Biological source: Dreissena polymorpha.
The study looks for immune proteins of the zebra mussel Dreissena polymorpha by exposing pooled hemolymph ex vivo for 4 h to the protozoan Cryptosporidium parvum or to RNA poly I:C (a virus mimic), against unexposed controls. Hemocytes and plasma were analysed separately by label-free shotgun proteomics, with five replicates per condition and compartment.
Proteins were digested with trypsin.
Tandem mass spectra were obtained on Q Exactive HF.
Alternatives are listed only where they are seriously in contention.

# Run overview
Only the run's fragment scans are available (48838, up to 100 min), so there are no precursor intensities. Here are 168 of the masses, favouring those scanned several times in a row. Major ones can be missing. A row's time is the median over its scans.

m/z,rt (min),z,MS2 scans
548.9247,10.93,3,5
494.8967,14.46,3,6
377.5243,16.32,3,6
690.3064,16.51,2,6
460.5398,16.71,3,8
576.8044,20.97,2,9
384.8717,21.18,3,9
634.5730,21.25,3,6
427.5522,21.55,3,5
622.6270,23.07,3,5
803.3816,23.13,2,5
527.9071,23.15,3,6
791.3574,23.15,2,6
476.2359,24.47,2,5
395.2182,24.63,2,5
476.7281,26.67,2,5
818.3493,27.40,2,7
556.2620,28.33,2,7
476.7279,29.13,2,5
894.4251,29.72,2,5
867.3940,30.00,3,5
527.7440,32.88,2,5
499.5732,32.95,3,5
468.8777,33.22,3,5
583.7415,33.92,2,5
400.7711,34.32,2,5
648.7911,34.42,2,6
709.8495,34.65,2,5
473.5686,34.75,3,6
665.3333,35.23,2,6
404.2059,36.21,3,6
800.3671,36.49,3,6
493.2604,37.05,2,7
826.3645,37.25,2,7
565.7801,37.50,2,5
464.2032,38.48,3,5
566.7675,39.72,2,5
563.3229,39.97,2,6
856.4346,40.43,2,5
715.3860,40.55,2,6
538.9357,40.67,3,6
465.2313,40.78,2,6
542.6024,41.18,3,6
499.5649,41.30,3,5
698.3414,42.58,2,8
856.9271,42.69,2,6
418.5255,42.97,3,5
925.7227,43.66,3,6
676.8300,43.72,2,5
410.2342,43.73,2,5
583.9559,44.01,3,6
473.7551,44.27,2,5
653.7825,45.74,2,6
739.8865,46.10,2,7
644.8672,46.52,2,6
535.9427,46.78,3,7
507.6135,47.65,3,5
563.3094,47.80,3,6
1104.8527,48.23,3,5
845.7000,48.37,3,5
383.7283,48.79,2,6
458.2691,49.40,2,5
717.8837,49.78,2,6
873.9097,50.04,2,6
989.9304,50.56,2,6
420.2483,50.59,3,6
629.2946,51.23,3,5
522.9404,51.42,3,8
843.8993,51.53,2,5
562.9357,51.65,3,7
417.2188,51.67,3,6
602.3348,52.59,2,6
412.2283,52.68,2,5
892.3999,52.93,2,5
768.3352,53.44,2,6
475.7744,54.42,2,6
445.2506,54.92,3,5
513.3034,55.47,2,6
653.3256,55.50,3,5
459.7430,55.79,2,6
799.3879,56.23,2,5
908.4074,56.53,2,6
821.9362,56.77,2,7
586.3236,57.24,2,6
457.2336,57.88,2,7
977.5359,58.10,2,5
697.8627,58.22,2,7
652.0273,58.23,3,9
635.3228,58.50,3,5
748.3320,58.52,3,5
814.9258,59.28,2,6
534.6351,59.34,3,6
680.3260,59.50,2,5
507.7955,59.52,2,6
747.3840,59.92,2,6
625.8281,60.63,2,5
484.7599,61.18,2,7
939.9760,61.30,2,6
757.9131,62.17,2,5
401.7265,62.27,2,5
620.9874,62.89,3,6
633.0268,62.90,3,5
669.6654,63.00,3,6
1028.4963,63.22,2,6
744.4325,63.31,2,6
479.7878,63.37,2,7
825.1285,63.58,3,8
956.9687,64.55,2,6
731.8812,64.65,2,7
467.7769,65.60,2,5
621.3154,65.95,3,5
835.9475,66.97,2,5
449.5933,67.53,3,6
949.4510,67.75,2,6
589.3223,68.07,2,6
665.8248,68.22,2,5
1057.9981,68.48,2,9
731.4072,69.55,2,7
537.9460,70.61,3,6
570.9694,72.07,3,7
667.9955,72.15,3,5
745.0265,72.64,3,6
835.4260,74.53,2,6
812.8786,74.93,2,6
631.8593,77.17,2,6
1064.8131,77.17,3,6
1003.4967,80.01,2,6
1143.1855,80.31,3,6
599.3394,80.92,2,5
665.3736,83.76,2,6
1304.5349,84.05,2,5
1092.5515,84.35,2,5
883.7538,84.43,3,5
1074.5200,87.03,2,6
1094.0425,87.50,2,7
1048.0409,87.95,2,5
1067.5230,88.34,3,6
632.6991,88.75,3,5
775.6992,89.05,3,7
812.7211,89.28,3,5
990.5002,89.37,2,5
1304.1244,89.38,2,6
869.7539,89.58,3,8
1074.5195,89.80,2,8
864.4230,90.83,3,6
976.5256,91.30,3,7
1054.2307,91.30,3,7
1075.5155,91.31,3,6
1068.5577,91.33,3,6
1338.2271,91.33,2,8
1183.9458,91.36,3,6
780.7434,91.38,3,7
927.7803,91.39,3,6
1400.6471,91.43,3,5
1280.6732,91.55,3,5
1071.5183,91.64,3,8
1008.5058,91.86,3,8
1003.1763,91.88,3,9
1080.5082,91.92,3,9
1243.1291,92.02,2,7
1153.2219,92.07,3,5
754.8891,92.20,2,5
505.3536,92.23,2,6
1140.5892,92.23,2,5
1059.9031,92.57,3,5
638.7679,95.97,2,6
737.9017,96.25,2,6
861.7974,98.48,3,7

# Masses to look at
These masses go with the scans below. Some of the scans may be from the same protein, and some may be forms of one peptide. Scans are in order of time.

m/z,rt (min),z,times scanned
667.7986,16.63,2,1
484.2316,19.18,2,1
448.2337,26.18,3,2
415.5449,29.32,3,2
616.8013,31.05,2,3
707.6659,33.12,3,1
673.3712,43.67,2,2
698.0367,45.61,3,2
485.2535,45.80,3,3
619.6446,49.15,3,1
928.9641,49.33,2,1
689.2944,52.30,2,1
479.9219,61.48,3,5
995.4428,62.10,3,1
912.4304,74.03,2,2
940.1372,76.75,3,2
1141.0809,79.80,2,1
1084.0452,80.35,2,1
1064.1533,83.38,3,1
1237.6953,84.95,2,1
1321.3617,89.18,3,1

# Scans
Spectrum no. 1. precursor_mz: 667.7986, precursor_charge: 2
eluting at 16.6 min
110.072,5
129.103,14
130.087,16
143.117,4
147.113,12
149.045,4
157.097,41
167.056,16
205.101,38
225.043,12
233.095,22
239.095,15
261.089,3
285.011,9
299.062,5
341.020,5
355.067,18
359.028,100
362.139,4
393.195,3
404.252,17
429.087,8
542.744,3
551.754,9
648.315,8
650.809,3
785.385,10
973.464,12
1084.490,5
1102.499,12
Ranking:
* TMESTHEDSGIK | very strong
Peak annotations: 110.072 imm. H; 129.103 y1-H2O; 130.087 y1-NH3; 147.113 y1; 205.101 a2; 233.095 b2; 261.089 int(ME); 362.139 b3; 393.195 y7²⁺; 404.252 y4; 542.744 y10-H2O²⁺; 551.754 y10²⁺; 648.315 y6; 785.385 y7; 973.464 y9; 1084.490 y10-H2O; 1102.499 y10

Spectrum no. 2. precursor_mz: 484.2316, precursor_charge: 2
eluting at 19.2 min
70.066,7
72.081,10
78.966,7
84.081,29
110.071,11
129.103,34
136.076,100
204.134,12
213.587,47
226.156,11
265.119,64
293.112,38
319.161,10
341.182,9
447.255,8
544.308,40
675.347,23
Ranking:
* YEMPKDGK | very strong
Peak annotations: 70.066 imm. P; 84.081 imm. K-NH3; 129.103 y1-H2O; 136.076 imm. Y; 204.134 y2; 226.156 int(PK); 265.119 a2; 293.112 b2; 319.161 y3; 341.182 int(PKD); 447.255 y4; 544.308 y5; 675.347 y6

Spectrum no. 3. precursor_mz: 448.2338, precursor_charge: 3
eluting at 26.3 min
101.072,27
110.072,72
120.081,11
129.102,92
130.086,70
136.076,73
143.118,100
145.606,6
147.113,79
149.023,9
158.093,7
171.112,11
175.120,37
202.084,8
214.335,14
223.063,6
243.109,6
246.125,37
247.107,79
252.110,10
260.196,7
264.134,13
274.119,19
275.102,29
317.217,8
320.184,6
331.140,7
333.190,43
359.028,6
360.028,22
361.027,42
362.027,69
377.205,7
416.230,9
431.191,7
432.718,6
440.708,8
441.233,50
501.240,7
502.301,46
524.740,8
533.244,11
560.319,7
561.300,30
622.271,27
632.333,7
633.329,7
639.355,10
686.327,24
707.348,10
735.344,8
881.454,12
Ranking:
* QYGIGANHGQGIK | very strong
Peak annotations: 101.072 a1; 110.072 imm. H; 129.102 y1-H2O; 130.086 y1-NH3; 136.076 imm. Y; 143.118 int(GI-CO); 147.113 y1; 171.112 int(GI); 243.109 int(GAN); 252.110 int(NH); 260.196 y2; 264.134 a2; 274.119 b2-H2O; 275.102 b2-NH3; 317.217 y3; 320.184 y6²⁺; 331.140 b3-H2O; 377.205 y7²⁺; 432.718 y9-NH3²⁺; 440.708 b9-H2O²⁺; 441.233 y9²⁺; 501.240 b5-H2O; 502.301 y5; 533.244 b11-H2O²⁺; 639.355 y6; 686.327 b7-H2O; 881.454 y9

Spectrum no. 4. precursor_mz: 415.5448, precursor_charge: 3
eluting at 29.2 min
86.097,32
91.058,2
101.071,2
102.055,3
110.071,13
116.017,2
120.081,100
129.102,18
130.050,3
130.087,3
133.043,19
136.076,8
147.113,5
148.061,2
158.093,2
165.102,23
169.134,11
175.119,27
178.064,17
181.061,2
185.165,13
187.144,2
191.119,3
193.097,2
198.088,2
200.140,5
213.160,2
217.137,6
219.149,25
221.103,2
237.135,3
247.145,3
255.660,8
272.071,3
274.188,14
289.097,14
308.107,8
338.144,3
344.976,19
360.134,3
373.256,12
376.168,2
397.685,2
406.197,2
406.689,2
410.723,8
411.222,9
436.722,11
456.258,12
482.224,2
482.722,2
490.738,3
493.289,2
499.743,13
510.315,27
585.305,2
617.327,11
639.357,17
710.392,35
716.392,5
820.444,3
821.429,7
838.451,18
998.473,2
Ranking:
* VFC[+57.0215]QAEHVVR | very strong
Peak annotations: 101.071 imm. Q; 102.055 imm. E; 110.071 imm. H; 120.081 imm. F; 133.043 imm. C(cam); 158.093 y1-NH3; 175.119 y1; 219.149 a2; 237.135 int(HV); 247.145 b2; 255.660 y4²⁺; 274.188 y2; 289.097 int(C[+57.0215]Q); 308.107 int(FC[+57.0215]); 338.144 int(AEH); 360.134 int(C[+57.0215]QA); 373.256 y3; 410.723 y7-H2O²⁺; 411.222 y7-NH3²⁺; 490.738 y8-H2O²⁺; 493.289 y4-NH3; 499.743 y8²⁺; 510.315 y4; 639.357 y5; 710.392 y6; 820.444 y7-H2O; 821.429 y7-NH3; 838.451 y7; 998.473 y8

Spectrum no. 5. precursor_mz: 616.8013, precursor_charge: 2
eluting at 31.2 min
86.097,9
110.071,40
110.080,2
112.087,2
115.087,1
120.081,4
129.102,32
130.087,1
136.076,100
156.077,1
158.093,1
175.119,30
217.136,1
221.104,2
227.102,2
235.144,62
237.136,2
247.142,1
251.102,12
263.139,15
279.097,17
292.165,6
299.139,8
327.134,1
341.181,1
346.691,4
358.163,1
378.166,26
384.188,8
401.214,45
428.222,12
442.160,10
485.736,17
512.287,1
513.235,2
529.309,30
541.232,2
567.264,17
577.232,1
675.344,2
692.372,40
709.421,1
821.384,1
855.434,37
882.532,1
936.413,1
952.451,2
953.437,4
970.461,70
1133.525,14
Ranking:
* VYDYYKPER | very strong
Peak annotations: 112.087 imm. R-NH3; 136.076 imm. Y; 158.093 y1-NH3; 175.119 y1; 227.102 int(PE); 235.144 a2; 251.102 int(YD-CO); 263.139 b2; 279.097 int(YD); 292.165 int(YK); 299.139 int(YY-CO); 327.134 int(YY); 346.691 y5²⁺; 378.166 b3; 384.188 y3-NH3; 401.214 y3; 428.222 y6²⁺; 442.160 int(YDY); 485.736 y7²⁺; 512.287 y4-NH3; 513.235 a4; 529.309 y4; 541.232 b4; 567.264 y8²⁺; 675.344 y5-NH3; 692.372 y5; 855.434 y6; 952.451 y7-H2O; 953.437 y7-NH3; 970.461 y7; 1133.525 y8

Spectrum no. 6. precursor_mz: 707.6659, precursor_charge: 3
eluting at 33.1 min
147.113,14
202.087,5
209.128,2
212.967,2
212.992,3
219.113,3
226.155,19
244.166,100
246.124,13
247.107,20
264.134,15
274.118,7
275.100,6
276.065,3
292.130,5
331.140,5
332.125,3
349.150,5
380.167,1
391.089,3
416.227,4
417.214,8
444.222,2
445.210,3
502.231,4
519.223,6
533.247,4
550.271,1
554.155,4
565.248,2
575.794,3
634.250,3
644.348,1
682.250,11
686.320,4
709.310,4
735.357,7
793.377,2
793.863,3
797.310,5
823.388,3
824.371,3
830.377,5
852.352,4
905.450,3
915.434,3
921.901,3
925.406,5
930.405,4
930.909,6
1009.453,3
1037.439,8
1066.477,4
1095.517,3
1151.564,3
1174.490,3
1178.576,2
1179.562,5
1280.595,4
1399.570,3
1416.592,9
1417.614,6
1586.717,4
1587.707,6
Relative to scan 3, this peptide measures about 778.30 Da heavier. Shared peaks include that scan's y1. Shifted by that mass, divided by the ion's charge: that scan's y3 to 1095.517 (y9 here), y5 to 1280.595 (y11 here), y9²⁺ to 830.377 (y15²⁺ here).
Ranking:
* QYGIGANHGQGIKYDC[+57.0215]DPK | very strong
Peak annotations: 147.113 y1; 226.155 y2-H2O; 244.166 y2; 264.134 a2; 274.118 b2-H2O; 275.100 b2-NH3; 276.065 int(DC[+57.0215]); 292.130 b2; 331.140 b3-H2O; 332.125 b3-NH3; 349.150 b3; 380.167 int(GANH); 391.089 int(DC[+57.0215]D); 444.222 b4-H2O; 445.210 b4-NH3; 502.231 b5-NH3; 519.223 y4; 533.247 b11-H2O²⁺; 554.155 int(YDC[+57.0215]D); 634.250 y5; 686.320 b7-H2O; 793.377 b15-NH3²⁺; 797.310 y6; 823.388 b8-H2O; 824.371 b8-NH3; 830.377 y15²⁺; 915.434 y17²⁺; 925.406 y7; 930.405 b17-H2O²⁺; 930.909 b17-NH3²⁺; 1009.453 b10-NH3; 1066.477 b11-NH3; 1095.517 y9; 1178.576 b12-H2O; 1179.562 b12-NH3; 1280.595 y11

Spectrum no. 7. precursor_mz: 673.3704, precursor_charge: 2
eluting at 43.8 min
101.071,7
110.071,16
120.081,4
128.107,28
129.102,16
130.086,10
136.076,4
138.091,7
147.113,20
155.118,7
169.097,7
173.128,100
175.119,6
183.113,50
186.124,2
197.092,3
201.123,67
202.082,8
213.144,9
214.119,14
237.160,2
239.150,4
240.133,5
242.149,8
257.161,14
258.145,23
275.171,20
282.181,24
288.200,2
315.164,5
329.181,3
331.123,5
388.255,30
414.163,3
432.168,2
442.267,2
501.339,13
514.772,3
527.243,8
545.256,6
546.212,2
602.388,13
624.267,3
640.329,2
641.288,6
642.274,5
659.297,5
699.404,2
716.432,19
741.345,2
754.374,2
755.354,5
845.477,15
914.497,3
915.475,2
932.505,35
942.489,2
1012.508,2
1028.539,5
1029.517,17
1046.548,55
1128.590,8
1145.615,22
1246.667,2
Ranking:
* VTVNSENTLLQK | very strong
Peak annotations: 101.071 imm. Q; 129.102 y1-H2O; 130.086 y1-NH3; 147.113 y1; 173.128 a2; 183.113 b2-H2O; 186.124 int(VN-CO); 201.123 b2; 202.082 int(NS); 214.119 int(VN); 242.149 int(LQ); 257.161 y2-H2O; 258.145 y2-NH3; 275.171 y2; 282.181 b3-H2O; 315.164 int(TVN); 329.181 int(NTL); 331.123 int(NSE); 388.255 y3; 442.267 int(NTLL); 501.339 y4; 514.772 y9-H2O²⁺; 602.388 y5; 699.404 y6-NH3; 716.432 y6; 845.477 y7; 914.497 y8-H2O; 915.475 y8-NH3; 932.505 y8; 1028.539 y9-H2O; 1029.517 y9-NH3; 1046.548 y9; 1128.590 y10-NH3; 1145.615 y10; 1246.667 y11

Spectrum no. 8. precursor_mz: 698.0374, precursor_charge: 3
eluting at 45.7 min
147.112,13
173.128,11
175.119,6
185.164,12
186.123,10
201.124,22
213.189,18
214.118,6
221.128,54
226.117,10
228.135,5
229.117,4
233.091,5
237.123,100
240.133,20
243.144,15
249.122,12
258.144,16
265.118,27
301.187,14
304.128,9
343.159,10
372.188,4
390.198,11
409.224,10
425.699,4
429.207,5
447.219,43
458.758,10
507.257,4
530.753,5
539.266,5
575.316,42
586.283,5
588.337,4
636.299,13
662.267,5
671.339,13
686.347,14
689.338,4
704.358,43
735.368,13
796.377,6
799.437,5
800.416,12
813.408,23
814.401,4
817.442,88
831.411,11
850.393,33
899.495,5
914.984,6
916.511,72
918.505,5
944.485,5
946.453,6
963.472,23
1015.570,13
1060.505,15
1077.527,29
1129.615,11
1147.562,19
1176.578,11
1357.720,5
Ranking:
* TYNKEVDLNVVIEKGNEK | very strong
Peak annotations: 147.112 y1; 186.123 int(KG); 201.124 int(EV-CO); 214.118 int(NV); 228.135 int(LN); 229.117 int(EV); 237.123 a2; 243.144 int(NK); 258.144 y2-H2O; 265.118 b2; 343.159 int(DLN); 372.188 y3-H2O; 390.198 y3; 409.224 y7²⁺; 425.699 b7²⁺; 429.207 y4-H2O; 447.219 y4; 458.758 y8²⁺; 507.257 b4; 530.753 b9-NH3²⁺; 539.266 b9²⁺; 575.316 y5; 636.299 b5; 686.347 y6-H2O; 704.358 y6; 735.368 b6; 799.437 y7-H2O; 800.416 y7-NH3; 817.442 y7; 850.393 b7; 899.495 y8-NH3; 916.511 y8; 946.453 b8-NH3; 963.472 b8; 1015.570 y9; 1060.505 b9-NH3; 1077.527 b9; 1129.615 y10; 1176.578 b10; 1357.720 y12

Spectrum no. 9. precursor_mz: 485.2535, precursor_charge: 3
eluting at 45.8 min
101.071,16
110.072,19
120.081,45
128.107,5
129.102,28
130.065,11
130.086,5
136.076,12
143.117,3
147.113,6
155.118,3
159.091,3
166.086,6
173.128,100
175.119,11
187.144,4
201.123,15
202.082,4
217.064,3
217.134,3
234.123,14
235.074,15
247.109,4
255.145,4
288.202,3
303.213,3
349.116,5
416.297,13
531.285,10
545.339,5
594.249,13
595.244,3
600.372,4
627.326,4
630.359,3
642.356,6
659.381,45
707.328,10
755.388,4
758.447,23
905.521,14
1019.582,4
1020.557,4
Ranking:
* TVM[+15.9949]SNFVNELRK | very strong
Peak annotations: 120.081 imm. F; 129.102 y1-H2O; 130.086 y1-NH3; 147.113 y1; 173.128 a2; 201.123 b2; 202.082 int(SN); 217.064 int(M[+15.9949]S-H2O); 235.074 int(M[+15.9949]S); 247.109 int(VM[+15.9949]); 303.213 y2; 349.116 int(M[+15.9949]SN); 416.297 y3; 545.339 y4; 642.356 y5-NH3; 659.381 y5; 758.447 y6; 905.521 y7

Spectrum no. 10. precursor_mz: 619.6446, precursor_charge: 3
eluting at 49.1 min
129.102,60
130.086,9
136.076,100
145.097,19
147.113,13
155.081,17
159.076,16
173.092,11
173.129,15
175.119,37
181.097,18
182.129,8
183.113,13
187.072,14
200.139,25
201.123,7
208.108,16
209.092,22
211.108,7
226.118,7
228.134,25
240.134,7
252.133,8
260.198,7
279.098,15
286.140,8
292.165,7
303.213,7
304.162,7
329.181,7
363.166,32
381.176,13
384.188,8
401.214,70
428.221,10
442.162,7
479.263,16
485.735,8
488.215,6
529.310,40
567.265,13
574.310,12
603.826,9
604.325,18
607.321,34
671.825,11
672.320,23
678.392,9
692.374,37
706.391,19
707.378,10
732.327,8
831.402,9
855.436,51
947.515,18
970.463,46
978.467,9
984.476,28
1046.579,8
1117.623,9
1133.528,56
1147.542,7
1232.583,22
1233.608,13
Compared with scan 5, this peptide measures about 624.32 Da heavier. The peaks in common include that scan's y4, y5, y6, y6²⁺, y7, y7²⁺, y8 and y8²⁺.
Ranking:
* QPATVQVYDYYKPER | very strong
Peak annotations: 136.076 imm. Y; 145.097 int(AT-CO); 155.081 int(AT-H2O); 173.092 int(AT); 173.129 int(TV-CO); 175.119 y1; 183.113 int(TV-H2O); 200.139 int(VQ-CO); 201.123 int(TV); 208.108 b2-H2O; 209.092 b2-NH3; 226.118 b2; 228.134 int(VQ); 279.098 int(YD); 292.165 int(YK); 304.162 y2; 329.181 int(TVQ); 381.176 b4-NH3; 384.188 y3-NH3; 401.214 y3; 428.221 y6²⁺; 442.162 int(YDY); 479.263 b5-H2O; 485.735 y7²⁺; 529.310 y4; 567.265 y8²⁺; 607.321 b6-H2O; 671.825 y10-H2O²⁺; 672.320 y10-NH3²⁺; 692.374 y5; 706.391 b7-H2O; 707.378 b7-NH3; 855.436 y6; 970.463 y7; 984.476 b9-H2O; 1133.528 y8; 1147.542 b10-H2O; 1232.583 y9

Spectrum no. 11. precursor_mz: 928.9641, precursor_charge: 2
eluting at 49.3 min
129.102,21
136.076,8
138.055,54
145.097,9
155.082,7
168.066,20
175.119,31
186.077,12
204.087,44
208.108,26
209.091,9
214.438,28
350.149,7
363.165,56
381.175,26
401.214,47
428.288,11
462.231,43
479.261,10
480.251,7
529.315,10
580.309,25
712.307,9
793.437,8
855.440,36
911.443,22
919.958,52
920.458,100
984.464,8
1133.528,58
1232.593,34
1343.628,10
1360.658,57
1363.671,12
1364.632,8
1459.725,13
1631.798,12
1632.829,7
The same neutral mass as scan 10, at another charge and at about the same time. Recurring here: scan 10's y1, y3, y4, y6, y8 and y9.
Ranking:
* QPATVQVYDYYKPER | very strong
Peak annotations: 136.076 imm. Y; 175.119 y1; 208.108 b2-H2O; 209.091 b2-NH3; 381.175 b4-NH3; 401.214 y3; 479.261 b5-H2O; 480.251 b5-NH3; 529.315 y4; 855.440 y6; 919.958 precursor-H2O²⁺; 920.458 precursor-NH3²⁺; 984.464 b9-H2O; 1133.528 y8; 1232.593 y9; 1343.628 y10-NH3; 1360.658 y10; 1459.725 y11; 1631.798 y13

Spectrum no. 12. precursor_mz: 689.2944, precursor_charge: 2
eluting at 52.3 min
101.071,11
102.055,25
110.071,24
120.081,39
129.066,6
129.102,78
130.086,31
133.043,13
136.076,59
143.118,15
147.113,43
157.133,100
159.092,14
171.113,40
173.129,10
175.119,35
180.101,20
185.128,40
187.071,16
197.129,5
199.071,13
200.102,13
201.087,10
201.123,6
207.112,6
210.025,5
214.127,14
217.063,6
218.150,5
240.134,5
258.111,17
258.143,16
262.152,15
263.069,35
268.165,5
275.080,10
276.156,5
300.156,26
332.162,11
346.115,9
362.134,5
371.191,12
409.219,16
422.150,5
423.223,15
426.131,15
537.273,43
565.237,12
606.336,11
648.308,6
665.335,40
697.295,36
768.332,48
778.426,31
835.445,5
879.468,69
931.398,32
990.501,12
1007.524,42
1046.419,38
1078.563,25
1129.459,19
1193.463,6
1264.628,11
Ranking:
* ALM[+15.9949]DYAC[+57.0215]NFEK | very strong
Peak annotations: 102.055 imm. E; 120.081 imm. F; 129.102 y1-H2O; 130.086 y1-NH3; 133.043 imm. C(cam); 136.076 imm. Y; 147.113 y1; 157.133 a2; 185.128 b2; 258.143 y2-H2O; 268.165 b3-CH4SO; 276.156 y2; 332.162 b3; 346.115 int(AC[+57.0215]N); 422.150 int(C[+57.0215]NF); 423.223 y3; 426.131 int(M[+15.9949]DY); 537.273 y4; 697.295 y5; 768.332 y6; 931.398 y7; 1046.419 y8; 1129.459 y9-CH4SO; 1193.463 y9
Probable co-eluting peptide: LGEAQTLQQFSR/2 at m/z 689.36, with 171.113 b2; 175.119 y1; 262.152 y2; 300.156 b3; 371.191 b4; 409.219 y3; 665.335 y5; 879.468 y7; 1007.524 y8; 1078.563 y9; 1264.628 y11

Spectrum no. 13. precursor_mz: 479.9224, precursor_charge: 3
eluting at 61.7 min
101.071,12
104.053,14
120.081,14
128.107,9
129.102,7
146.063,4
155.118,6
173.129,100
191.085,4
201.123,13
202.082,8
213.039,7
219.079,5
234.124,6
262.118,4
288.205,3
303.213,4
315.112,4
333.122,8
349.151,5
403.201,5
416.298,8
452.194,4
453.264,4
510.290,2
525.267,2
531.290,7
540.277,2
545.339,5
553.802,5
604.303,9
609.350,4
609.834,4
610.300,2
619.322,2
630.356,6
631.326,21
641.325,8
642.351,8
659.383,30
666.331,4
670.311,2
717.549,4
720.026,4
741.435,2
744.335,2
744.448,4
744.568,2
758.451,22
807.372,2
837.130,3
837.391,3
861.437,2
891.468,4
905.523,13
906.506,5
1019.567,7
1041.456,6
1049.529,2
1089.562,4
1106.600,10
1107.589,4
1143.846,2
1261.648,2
Against scan 9, the neutral mass is about 15.99 Da lighter. Shared peaks include scan 9's b2, y2, y3, y4, y5, y6 and y7.
Ranking:
* TVMSNFVNELRK | very strong
Peak annotations: 104.053 imm. M; 120.081 imm. F; 129.102 y1-H2O; 173.129 a2; 191.085 int(MS-CO); 201.123 b2; 202.082 int(SN); 219.079 int(MS); 234.124 int(NF-CO); 262.118 int(NF); 303.213 y2; 315.112 int(MSN-H2O); 333.122 int(MSN); 349.151 int(SNF); 416.298 y3; 453.264 y7²⁺; 510.290 y8²⁺; 545.339 y4; 553.802 y9²⁺; 619.322 y10²⁺; 642.351 y5-NH3; 659.383 y5; 741.435 y6-NH3; 758.451 y6; 905.523 y7; 1019.567 y8; 1089.562 y9-NH3; 1106.600 y9

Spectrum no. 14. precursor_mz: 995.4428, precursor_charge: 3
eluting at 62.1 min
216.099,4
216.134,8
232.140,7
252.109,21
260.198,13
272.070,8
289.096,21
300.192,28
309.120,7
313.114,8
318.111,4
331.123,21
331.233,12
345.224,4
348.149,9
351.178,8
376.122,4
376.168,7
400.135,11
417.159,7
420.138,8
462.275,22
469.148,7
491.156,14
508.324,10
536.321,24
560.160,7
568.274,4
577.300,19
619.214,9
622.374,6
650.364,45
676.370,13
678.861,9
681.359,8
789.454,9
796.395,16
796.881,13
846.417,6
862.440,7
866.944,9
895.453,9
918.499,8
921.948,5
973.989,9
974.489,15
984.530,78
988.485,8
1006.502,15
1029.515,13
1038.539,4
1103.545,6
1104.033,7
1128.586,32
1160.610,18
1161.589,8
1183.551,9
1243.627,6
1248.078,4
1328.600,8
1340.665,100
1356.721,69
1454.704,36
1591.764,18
Ranking:
* SDQC[+57.0215]QC[+57.0215]MQSQC[+57.0215]SKPVNQELVDMALK | very strong
Peak annotations: 260.198 y2; 313.114 b3-H2O; 318.111 int(DMA); 331.123 b3; 331.233 y3; 376.168 int(C[+57.0215]SK); 420.138 int(QC[+57.0215]M); 462.275 y4; 491.156 b4; 568.274 int(PVNQE); 577.300 y5; 619.214 b5; 676.370 y6; 678.861 y12²⁺; 681.359 int(PVNQEL); 789.454 y7; 918.499 y8; 973.989 y17²⁺; 974.489 y17²⁺+i; 1103.545 y19²⁺; 1160.610 y10; 1183.551 y20²⁺; 1356.721 y12

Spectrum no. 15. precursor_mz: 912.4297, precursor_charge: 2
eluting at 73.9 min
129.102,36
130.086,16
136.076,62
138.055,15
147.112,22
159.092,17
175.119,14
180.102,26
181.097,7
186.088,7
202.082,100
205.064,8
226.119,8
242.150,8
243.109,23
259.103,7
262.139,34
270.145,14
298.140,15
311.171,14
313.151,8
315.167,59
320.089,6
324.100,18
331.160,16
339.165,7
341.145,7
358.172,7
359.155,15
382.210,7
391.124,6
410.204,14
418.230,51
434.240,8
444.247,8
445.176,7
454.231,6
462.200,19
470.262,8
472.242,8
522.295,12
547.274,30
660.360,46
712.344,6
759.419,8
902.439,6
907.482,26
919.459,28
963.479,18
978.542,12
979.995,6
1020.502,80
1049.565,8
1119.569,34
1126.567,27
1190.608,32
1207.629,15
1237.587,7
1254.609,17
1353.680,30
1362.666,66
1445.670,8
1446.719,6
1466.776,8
Ranking:
* SNLM[+15.9949]GDAVTC[+57.0215]VLEGVDK | very strong
Peak annotations: 129.102 y1-H2O; 130.086 y1-NH3; 147.112 y1; 202.082 b2; 205.064 int(M[+15.9949]G); 262.139 y2; 298.140 b3-NH3; 315.167 b3; 320.089 int(M[+15.9949]GD); 418.230 y4; 445.176 b4-NH3; 462.200 b4; 547.274 y5; 660.360 y6; 759.419 y7; 902.439 y8-NH3; 919.459 y8; 1020.502 y9; 1119.569 y10; 1190.608 y11; 1362.666 y13

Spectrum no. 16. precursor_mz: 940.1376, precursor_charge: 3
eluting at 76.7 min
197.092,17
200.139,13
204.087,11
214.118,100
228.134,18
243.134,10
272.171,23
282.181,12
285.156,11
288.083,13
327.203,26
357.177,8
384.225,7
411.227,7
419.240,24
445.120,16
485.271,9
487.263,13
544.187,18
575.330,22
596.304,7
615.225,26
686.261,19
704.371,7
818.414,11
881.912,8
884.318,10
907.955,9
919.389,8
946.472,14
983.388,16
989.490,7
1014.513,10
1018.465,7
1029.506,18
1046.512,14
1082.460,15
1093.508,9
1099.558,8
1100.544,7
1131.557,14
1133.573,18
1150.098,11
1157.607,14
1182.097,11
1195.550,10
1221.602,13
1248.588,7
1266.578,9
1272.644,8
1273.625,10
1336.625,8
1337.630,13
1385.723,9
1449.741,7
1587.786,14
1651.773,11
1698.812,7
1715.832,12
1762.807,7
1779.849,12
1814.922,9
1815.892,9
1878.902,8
Ranking:
* VNLETGINVVQSDLDKM[+15.9949]QNEGVFPR | very strong
Peak annotations: 197.092 b2-NH3; 200.139 int(NL-CO); 214.118 b2; 228.134 int(NL); 243.134 int(LE); 272.171 y2; 285.156 int(GIN); 327.203 b3; 357.177 int(NLE); 384.225 int(GINV); 419.240 y3; 575.330 y5; 596.304 b6-H2O; 704.371 y6; 818.414 y7; 881.912 y15-NH3²⁺; 946.472 y8; 989.490 y17²⁺; 1014.513 y18-CH4SO²⁺; 1029.506 y9-CH4SO; 1046.512 y18²⁺; 1093.508 y9; 1099.558 y20-CH4SO²⁺; 1131.557 y20²⁺; 1157.607 y10-CH4SO; 1182.097 y21²⁺; 1221.602 y10; 1336.625 y11; 1337.630 y11+i; 1385.723 y12-CH4SO; 1651.773 y14; 1715.832 y15-CH4SO; 1762.807 y15-NH3; 1878.902 y16

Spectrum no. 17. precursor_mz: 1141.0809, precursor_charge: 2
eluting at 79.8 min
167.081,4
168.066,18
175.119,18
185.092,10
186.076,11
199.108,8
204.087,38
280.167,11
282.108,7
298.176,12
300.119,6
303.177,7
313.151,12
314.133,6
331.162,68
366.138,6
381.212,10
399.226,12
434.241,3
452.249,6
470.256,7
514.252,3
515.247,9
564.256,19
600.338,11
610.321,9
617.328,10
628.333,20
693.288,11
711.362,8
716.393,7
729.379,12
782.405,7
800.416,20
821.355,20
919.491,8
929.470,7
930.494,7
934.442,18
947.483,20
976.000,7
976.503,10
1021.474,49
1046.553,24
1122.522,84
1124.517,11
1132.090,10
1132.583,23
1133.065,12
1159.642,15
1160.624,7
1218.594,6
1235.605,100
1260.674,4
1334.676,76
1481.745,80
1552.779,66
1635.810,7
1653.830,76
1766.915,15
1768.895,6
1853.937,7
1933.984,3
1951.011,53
Ranking:
* KSDPSLTAFVLTSLQEC[+57.0215]TQR | very strong
Peak annotations: 167.081 int(PS-H2O); 175.119 y1; 185.092 int(PS); 199.108 b2-NH3; 280.167 int(PSL-H2O); 282.108 int(SDP-H2O); 298.176 int(PSL); 300.119 int(SDP); 303.177 y2; 313.151 b3-H2O; 314.133 b3-NH3; 331.162 b3; 399.226 int(PSLT); 515.247 b5; 564.256 y4; 600.338 a6; 610.321 b6-H2O; 617.328 int(PSLTAF); 628.333 b6; 711.362 b7-H2O; 729.379 b7; 782.405 b8-H2O; 800.416 b8; 821.355 y6; 919.491 a9; 929.470 b9-H2O; 934.442 y7; 947.483 b9; 976.000 y17²⁺; 976.503 y17²⁺+i; 1021.474 y8; 1046.553 b10; 1122.522 y9; 1159.642 b11; 1235.605 y10; 1260.674 b12; 1334.676 y11; 1481.745 y12; 1552.779 y13; 1635.810 y14-H2O; 1653.830 y14; 1766.915 y15; 1853.937 y16; 1933.984 y17-NH3; 1951.011 y17

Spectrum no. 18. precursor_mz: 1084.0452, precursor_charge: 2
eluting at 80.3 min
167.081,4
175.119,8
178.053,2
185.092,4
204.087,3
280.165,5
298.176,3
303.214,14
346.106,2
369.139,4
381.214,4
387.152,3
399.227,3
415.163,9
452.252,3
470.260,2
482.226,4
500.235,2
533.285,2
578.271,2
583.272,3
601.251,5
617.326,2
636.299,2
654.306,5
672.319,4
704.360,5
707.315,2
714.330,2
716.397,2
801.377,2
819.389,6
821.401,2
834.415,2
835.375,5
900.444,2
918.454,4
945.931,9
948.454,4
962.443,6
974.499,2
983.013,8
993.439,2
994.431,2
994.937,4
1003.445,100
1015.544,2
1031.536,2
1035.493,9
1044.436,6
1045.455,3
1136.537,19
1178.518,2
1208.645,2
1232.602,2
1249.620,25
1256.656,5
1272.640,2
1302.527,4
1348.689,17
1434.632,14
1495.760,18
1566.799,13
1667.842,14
Ranking:
* SDPSLTAFVLTSLQEC[+71.0371]TQR | moderate
Peak annotations: 167.081 int(PS-H2O); 175.119 y1; 185.092 int(PS); 280.165 int(PSL-H2O); 298.176 int(PSL); 369.139 b4-H2O; 387.152 b4; 399.227 int(PSLT); 470.260 int(PSLTA); 482.226 b5-H2O; 500.235 b5; 578.271 y4; 583.272 b6-H2O; 617.326 int(PSLTAF); 654.306 b7-H2O; 672.319 b7; 707.315 y5; 801.377 b8-H2O; 819.389 b8; 834.415 y14²⁺; 835.375 y6; 900.444 b9-H2O; 918.454 b9; 948.454 y7; 974.499 y17-NH3²⁺; 983.013 y17²⁺; 1031.536 b10; 1035.493 y8; 1136.537 y9; 1232.602 y10-NH3; 1249.620 y10; 1348.689 y11; 1495.760 y12; 1566.799 y13; 1667.842 y14

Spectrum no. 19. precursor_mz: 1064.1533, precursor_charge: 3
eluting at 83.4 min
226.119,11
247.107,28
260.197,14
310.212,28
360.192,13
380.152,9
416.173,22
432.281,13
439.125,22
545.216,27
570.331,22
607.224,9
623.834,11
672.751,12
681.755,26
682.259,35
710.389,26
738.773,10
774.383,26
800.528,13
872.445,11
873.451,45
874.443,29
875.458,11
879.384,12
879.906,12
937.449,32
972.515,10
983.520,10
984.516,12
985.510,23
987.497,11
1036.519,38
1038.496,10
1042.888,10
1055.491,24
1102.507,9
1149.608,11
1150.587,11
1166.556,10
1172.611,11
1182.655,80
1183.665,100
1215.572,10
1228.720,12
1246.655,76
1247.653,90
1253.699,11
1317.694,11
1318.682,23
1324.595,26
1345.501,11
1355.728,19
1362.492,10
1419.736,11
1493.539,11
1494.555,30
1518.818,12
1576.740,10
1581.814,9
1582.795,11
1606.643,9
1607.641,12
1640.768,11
Ranking:
* MFNDPQGC[+57.0215]GEQTMIYTAPIVYGM[+15.9949]YFLK | strong
Peak annotations: 260.197 y2; 570.331 y4; 623.834 y10²⁺; 710.389 y6-CH4SO; 774.383 y6; 873.451 y7-CH4SO; 937.449 y7; 972.515 y8-CH4SO; 1036.519 y8; 1149.608 y9; 1182.655 y10-CH4SO; 1183.665 y10-CH4SO+i; 1246.655 y10; 1247.653 y10+i; 1253.699 y11-CH4SO; 1317.694 y11; 1581.814 y13
Probable co-eluting peptide: STEADDNKQLLTQLEKM[+15.9949]DEAIGVIVTAIK/3 at m/z 1063.89, with 432.281 y4; 800.528 y8; 1102.507 b10; 1228.720 y12

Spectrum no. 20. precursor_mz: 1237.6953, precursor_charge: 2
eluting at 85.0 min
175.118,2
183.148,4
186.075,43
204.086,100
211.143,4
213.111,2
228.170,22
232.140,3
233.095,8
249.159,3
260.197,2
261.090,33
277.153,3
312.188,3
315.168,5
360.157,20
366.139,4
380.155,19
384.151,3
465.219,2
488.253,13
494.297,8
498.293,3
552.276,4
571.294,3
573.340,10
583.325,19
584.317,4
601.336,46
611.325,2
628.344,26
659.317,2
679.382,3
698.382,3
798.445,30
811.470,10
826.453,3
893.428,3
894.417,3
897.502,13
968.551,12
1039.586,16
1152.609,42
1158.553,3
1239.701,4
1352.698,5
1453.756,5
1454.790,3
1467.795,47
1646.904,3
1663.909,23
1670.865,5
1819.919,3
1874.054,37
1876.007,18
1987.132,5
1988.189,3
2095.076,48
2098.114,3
Ranking:
* MEVKLPLPLTSLPGTAFANAYIK | very strong
Peak annotations: 233.095 a2; 260.197 y2; 261.090 b2; 360.157 b3; 488.253 b4; 494.297 y4; 573.340 a5; 583.325 b5-H2O; 584.317 b5-NH3; 601.336 b5; 679.382 y6; 698.382 b6; 811.470 b7; 826.453 y7; 1152.609 y11; 1352.698 y13; 1453.756 y14; 1646.904 y16-NH3; 1663.909 y16; 1874.054 y18; 1987.132 y19

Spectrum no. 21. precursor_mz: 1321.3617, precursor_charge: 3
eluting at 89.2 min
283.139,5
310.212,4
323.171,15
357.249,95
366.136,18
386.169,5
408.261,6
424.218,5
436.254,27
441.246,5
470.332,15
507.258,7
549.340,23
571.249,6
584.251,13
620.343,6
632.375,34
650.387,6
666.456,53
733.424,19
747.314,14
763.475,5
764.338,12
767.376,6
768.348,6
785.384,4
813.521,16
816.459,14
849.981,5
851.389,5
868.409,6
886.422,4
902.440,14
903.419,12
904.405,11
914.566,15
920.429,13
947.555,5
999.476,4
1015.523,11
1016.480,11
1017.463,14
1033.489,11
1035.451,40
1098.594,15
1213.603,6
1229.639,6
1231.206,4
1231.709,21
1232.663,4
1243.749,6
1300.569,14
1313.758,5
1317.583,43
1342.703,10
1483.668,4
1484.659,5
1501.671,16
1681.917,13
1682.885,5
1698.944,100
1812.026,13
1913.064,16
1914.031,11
Ranking:
* GVGNLC[+57.0215]YGVDPGQPSPPQLITLPSNSANTLTFPVIPLK | strong
Peak annotations: 283.139 int(PGQ); 310.212 int(PVI); 323.171 int(PPQ); 357.249 y3; 386.169 int(PSNS); 424.218 b5-NH3; 436.254 int(PPQL); 441.246 b5; 470.332 y4; 507.258 int(PSPPQ); 549.340 int(PPQLI); 571.249 int(PSNSAN); 584.251 b6-NH3; 620.343 int(PSPPQL); 650.387 int(PPQLIT); 666.456 y6; 747.314 b7-NH3; 764.338 b7; 813.521 y7; 849.981 y16²⁺; 914.566 y8; 920.429 b9; 1035.451 b10; 1231.206 y23²⁺; 1300.569 b13-NH3; 1313.758 y12; 1317.583 b13; 1483.668 b15-H2O; 1484.659 b15-NH3; 1501.671 b15; 1681.917 y16-NH3; 1698.944 y16; 1812.026 y17; 1913.064 y18

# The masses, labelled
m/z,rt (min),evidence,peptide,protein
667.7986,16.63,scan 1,TMESTHEDSGIK,NTR domain-containing protein (A0A9D4DN93)
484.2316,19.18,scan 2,YEMPKDGK,NTR domain-containing protein (A0A9D4DN93)
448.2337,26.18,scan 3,QYGIGANHGQGIK,NTR domain-containing protein (A0A9D4DN93)
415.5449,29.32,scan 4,VFC[+57.0215]QAEHVVR,NTR domain-containing protein (A0A9D4DN93)
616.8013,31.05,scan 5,VYDYYKPER,NTR domain-containing protein (A0A9D4DN93)
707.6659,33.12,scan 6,QYGIGANHGQGIKYDC[+57.0215]DPK,NTR domain-containing protein (A0A9D4DN93)
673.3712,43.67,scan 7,VTVNSENTLLQK,NTR domain-containing protein (A0A9D4DN93)
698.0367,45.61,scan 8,TYNKEVDLNVVIEKGNEK,NTR domain-containing protein (A0A9D4DN93)
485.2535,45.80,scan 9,TVM[+15.9949]SNFVNELRK,NTR domain-containing protein (A0A9D4DN93)
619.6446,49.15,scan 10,QPATVQVYDYYKPER,NTR domain-containing protein (A0A9D4DN93)
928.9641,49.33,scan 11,QPATVQVYDYYKPER,NTR domain-containing protein (A0A9D4DN93)
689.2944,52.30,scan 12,ALM[+15.9949]DYAC[+57.0215]NFEK,NTR domain-containing protein (A0A9D4DN93)
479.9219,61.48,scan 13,TVMSNFVNELRK,NTR domain-containing protein (A0A9D4DN93)
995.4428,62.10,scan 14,SDQC[+57.0215]QC[+57.0215]MQSQC[+57.0215]SKPVNQELVDMALK,NTR domain-containing protein (A0A9D4DN93)
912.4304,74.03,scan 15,SNLM[+15.9949]GDAVTC[+57.0215]VLEGVDK,NTR domain-containing protein (A0A9D4DN93)
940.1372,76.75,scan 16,VNLETGINVVQSDLDKM[+15.9949]QNEGVFPR,NTR domain-containing protein (A0A9D4DN93)
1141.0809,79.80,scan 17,KSDPSLTAFVLTSLQEC[+57.0215]TQR,NTR domain-containing protein (A0A9D4DN93)
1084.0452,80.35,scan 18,SDPSLTAFVLTSLQEC[+71.0371]TQR (uncertain),"NTR domain-containing protein (A0A9D4DN93), if the peptide is right"
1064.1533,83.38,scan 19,MFNDPQGC[+57.0215]GEQTMIYTAPIVYGM[+15.9949]YFLK,NTR domain-containing protein (A0A9D4DN93)
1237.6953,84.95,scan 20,MEVKLPLPLTSLPGTAFANAYIK,NTR domain-containing protein (A0A9D4DN93)
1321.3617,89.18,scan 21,GVGNLC[+57.0215]YGVDPGQPSPPQLITLPSNSANTLTFPVIPLK,NTR domain-containing protein (A0A9D4DN93)

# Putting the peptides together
- Scans 1, 2, 3, 4, 5, 6, 7, 8, 9, 10, 11, 12, 13, 14, 15, 16, 17, 19, 20 and 21: 18 peptides of NTR domain-containing protein (DPMN_187031, A0A9D4DN93). These scans cover residues 664-701, 776-842, 846-857, 896-905, 951-970, 1102-1119, 1122-1133, 1258-1290, 1323-1337, 1342-1385, 1404-1414 and 1517-1528 of its 1534 residues. Scan 18 may belong here too.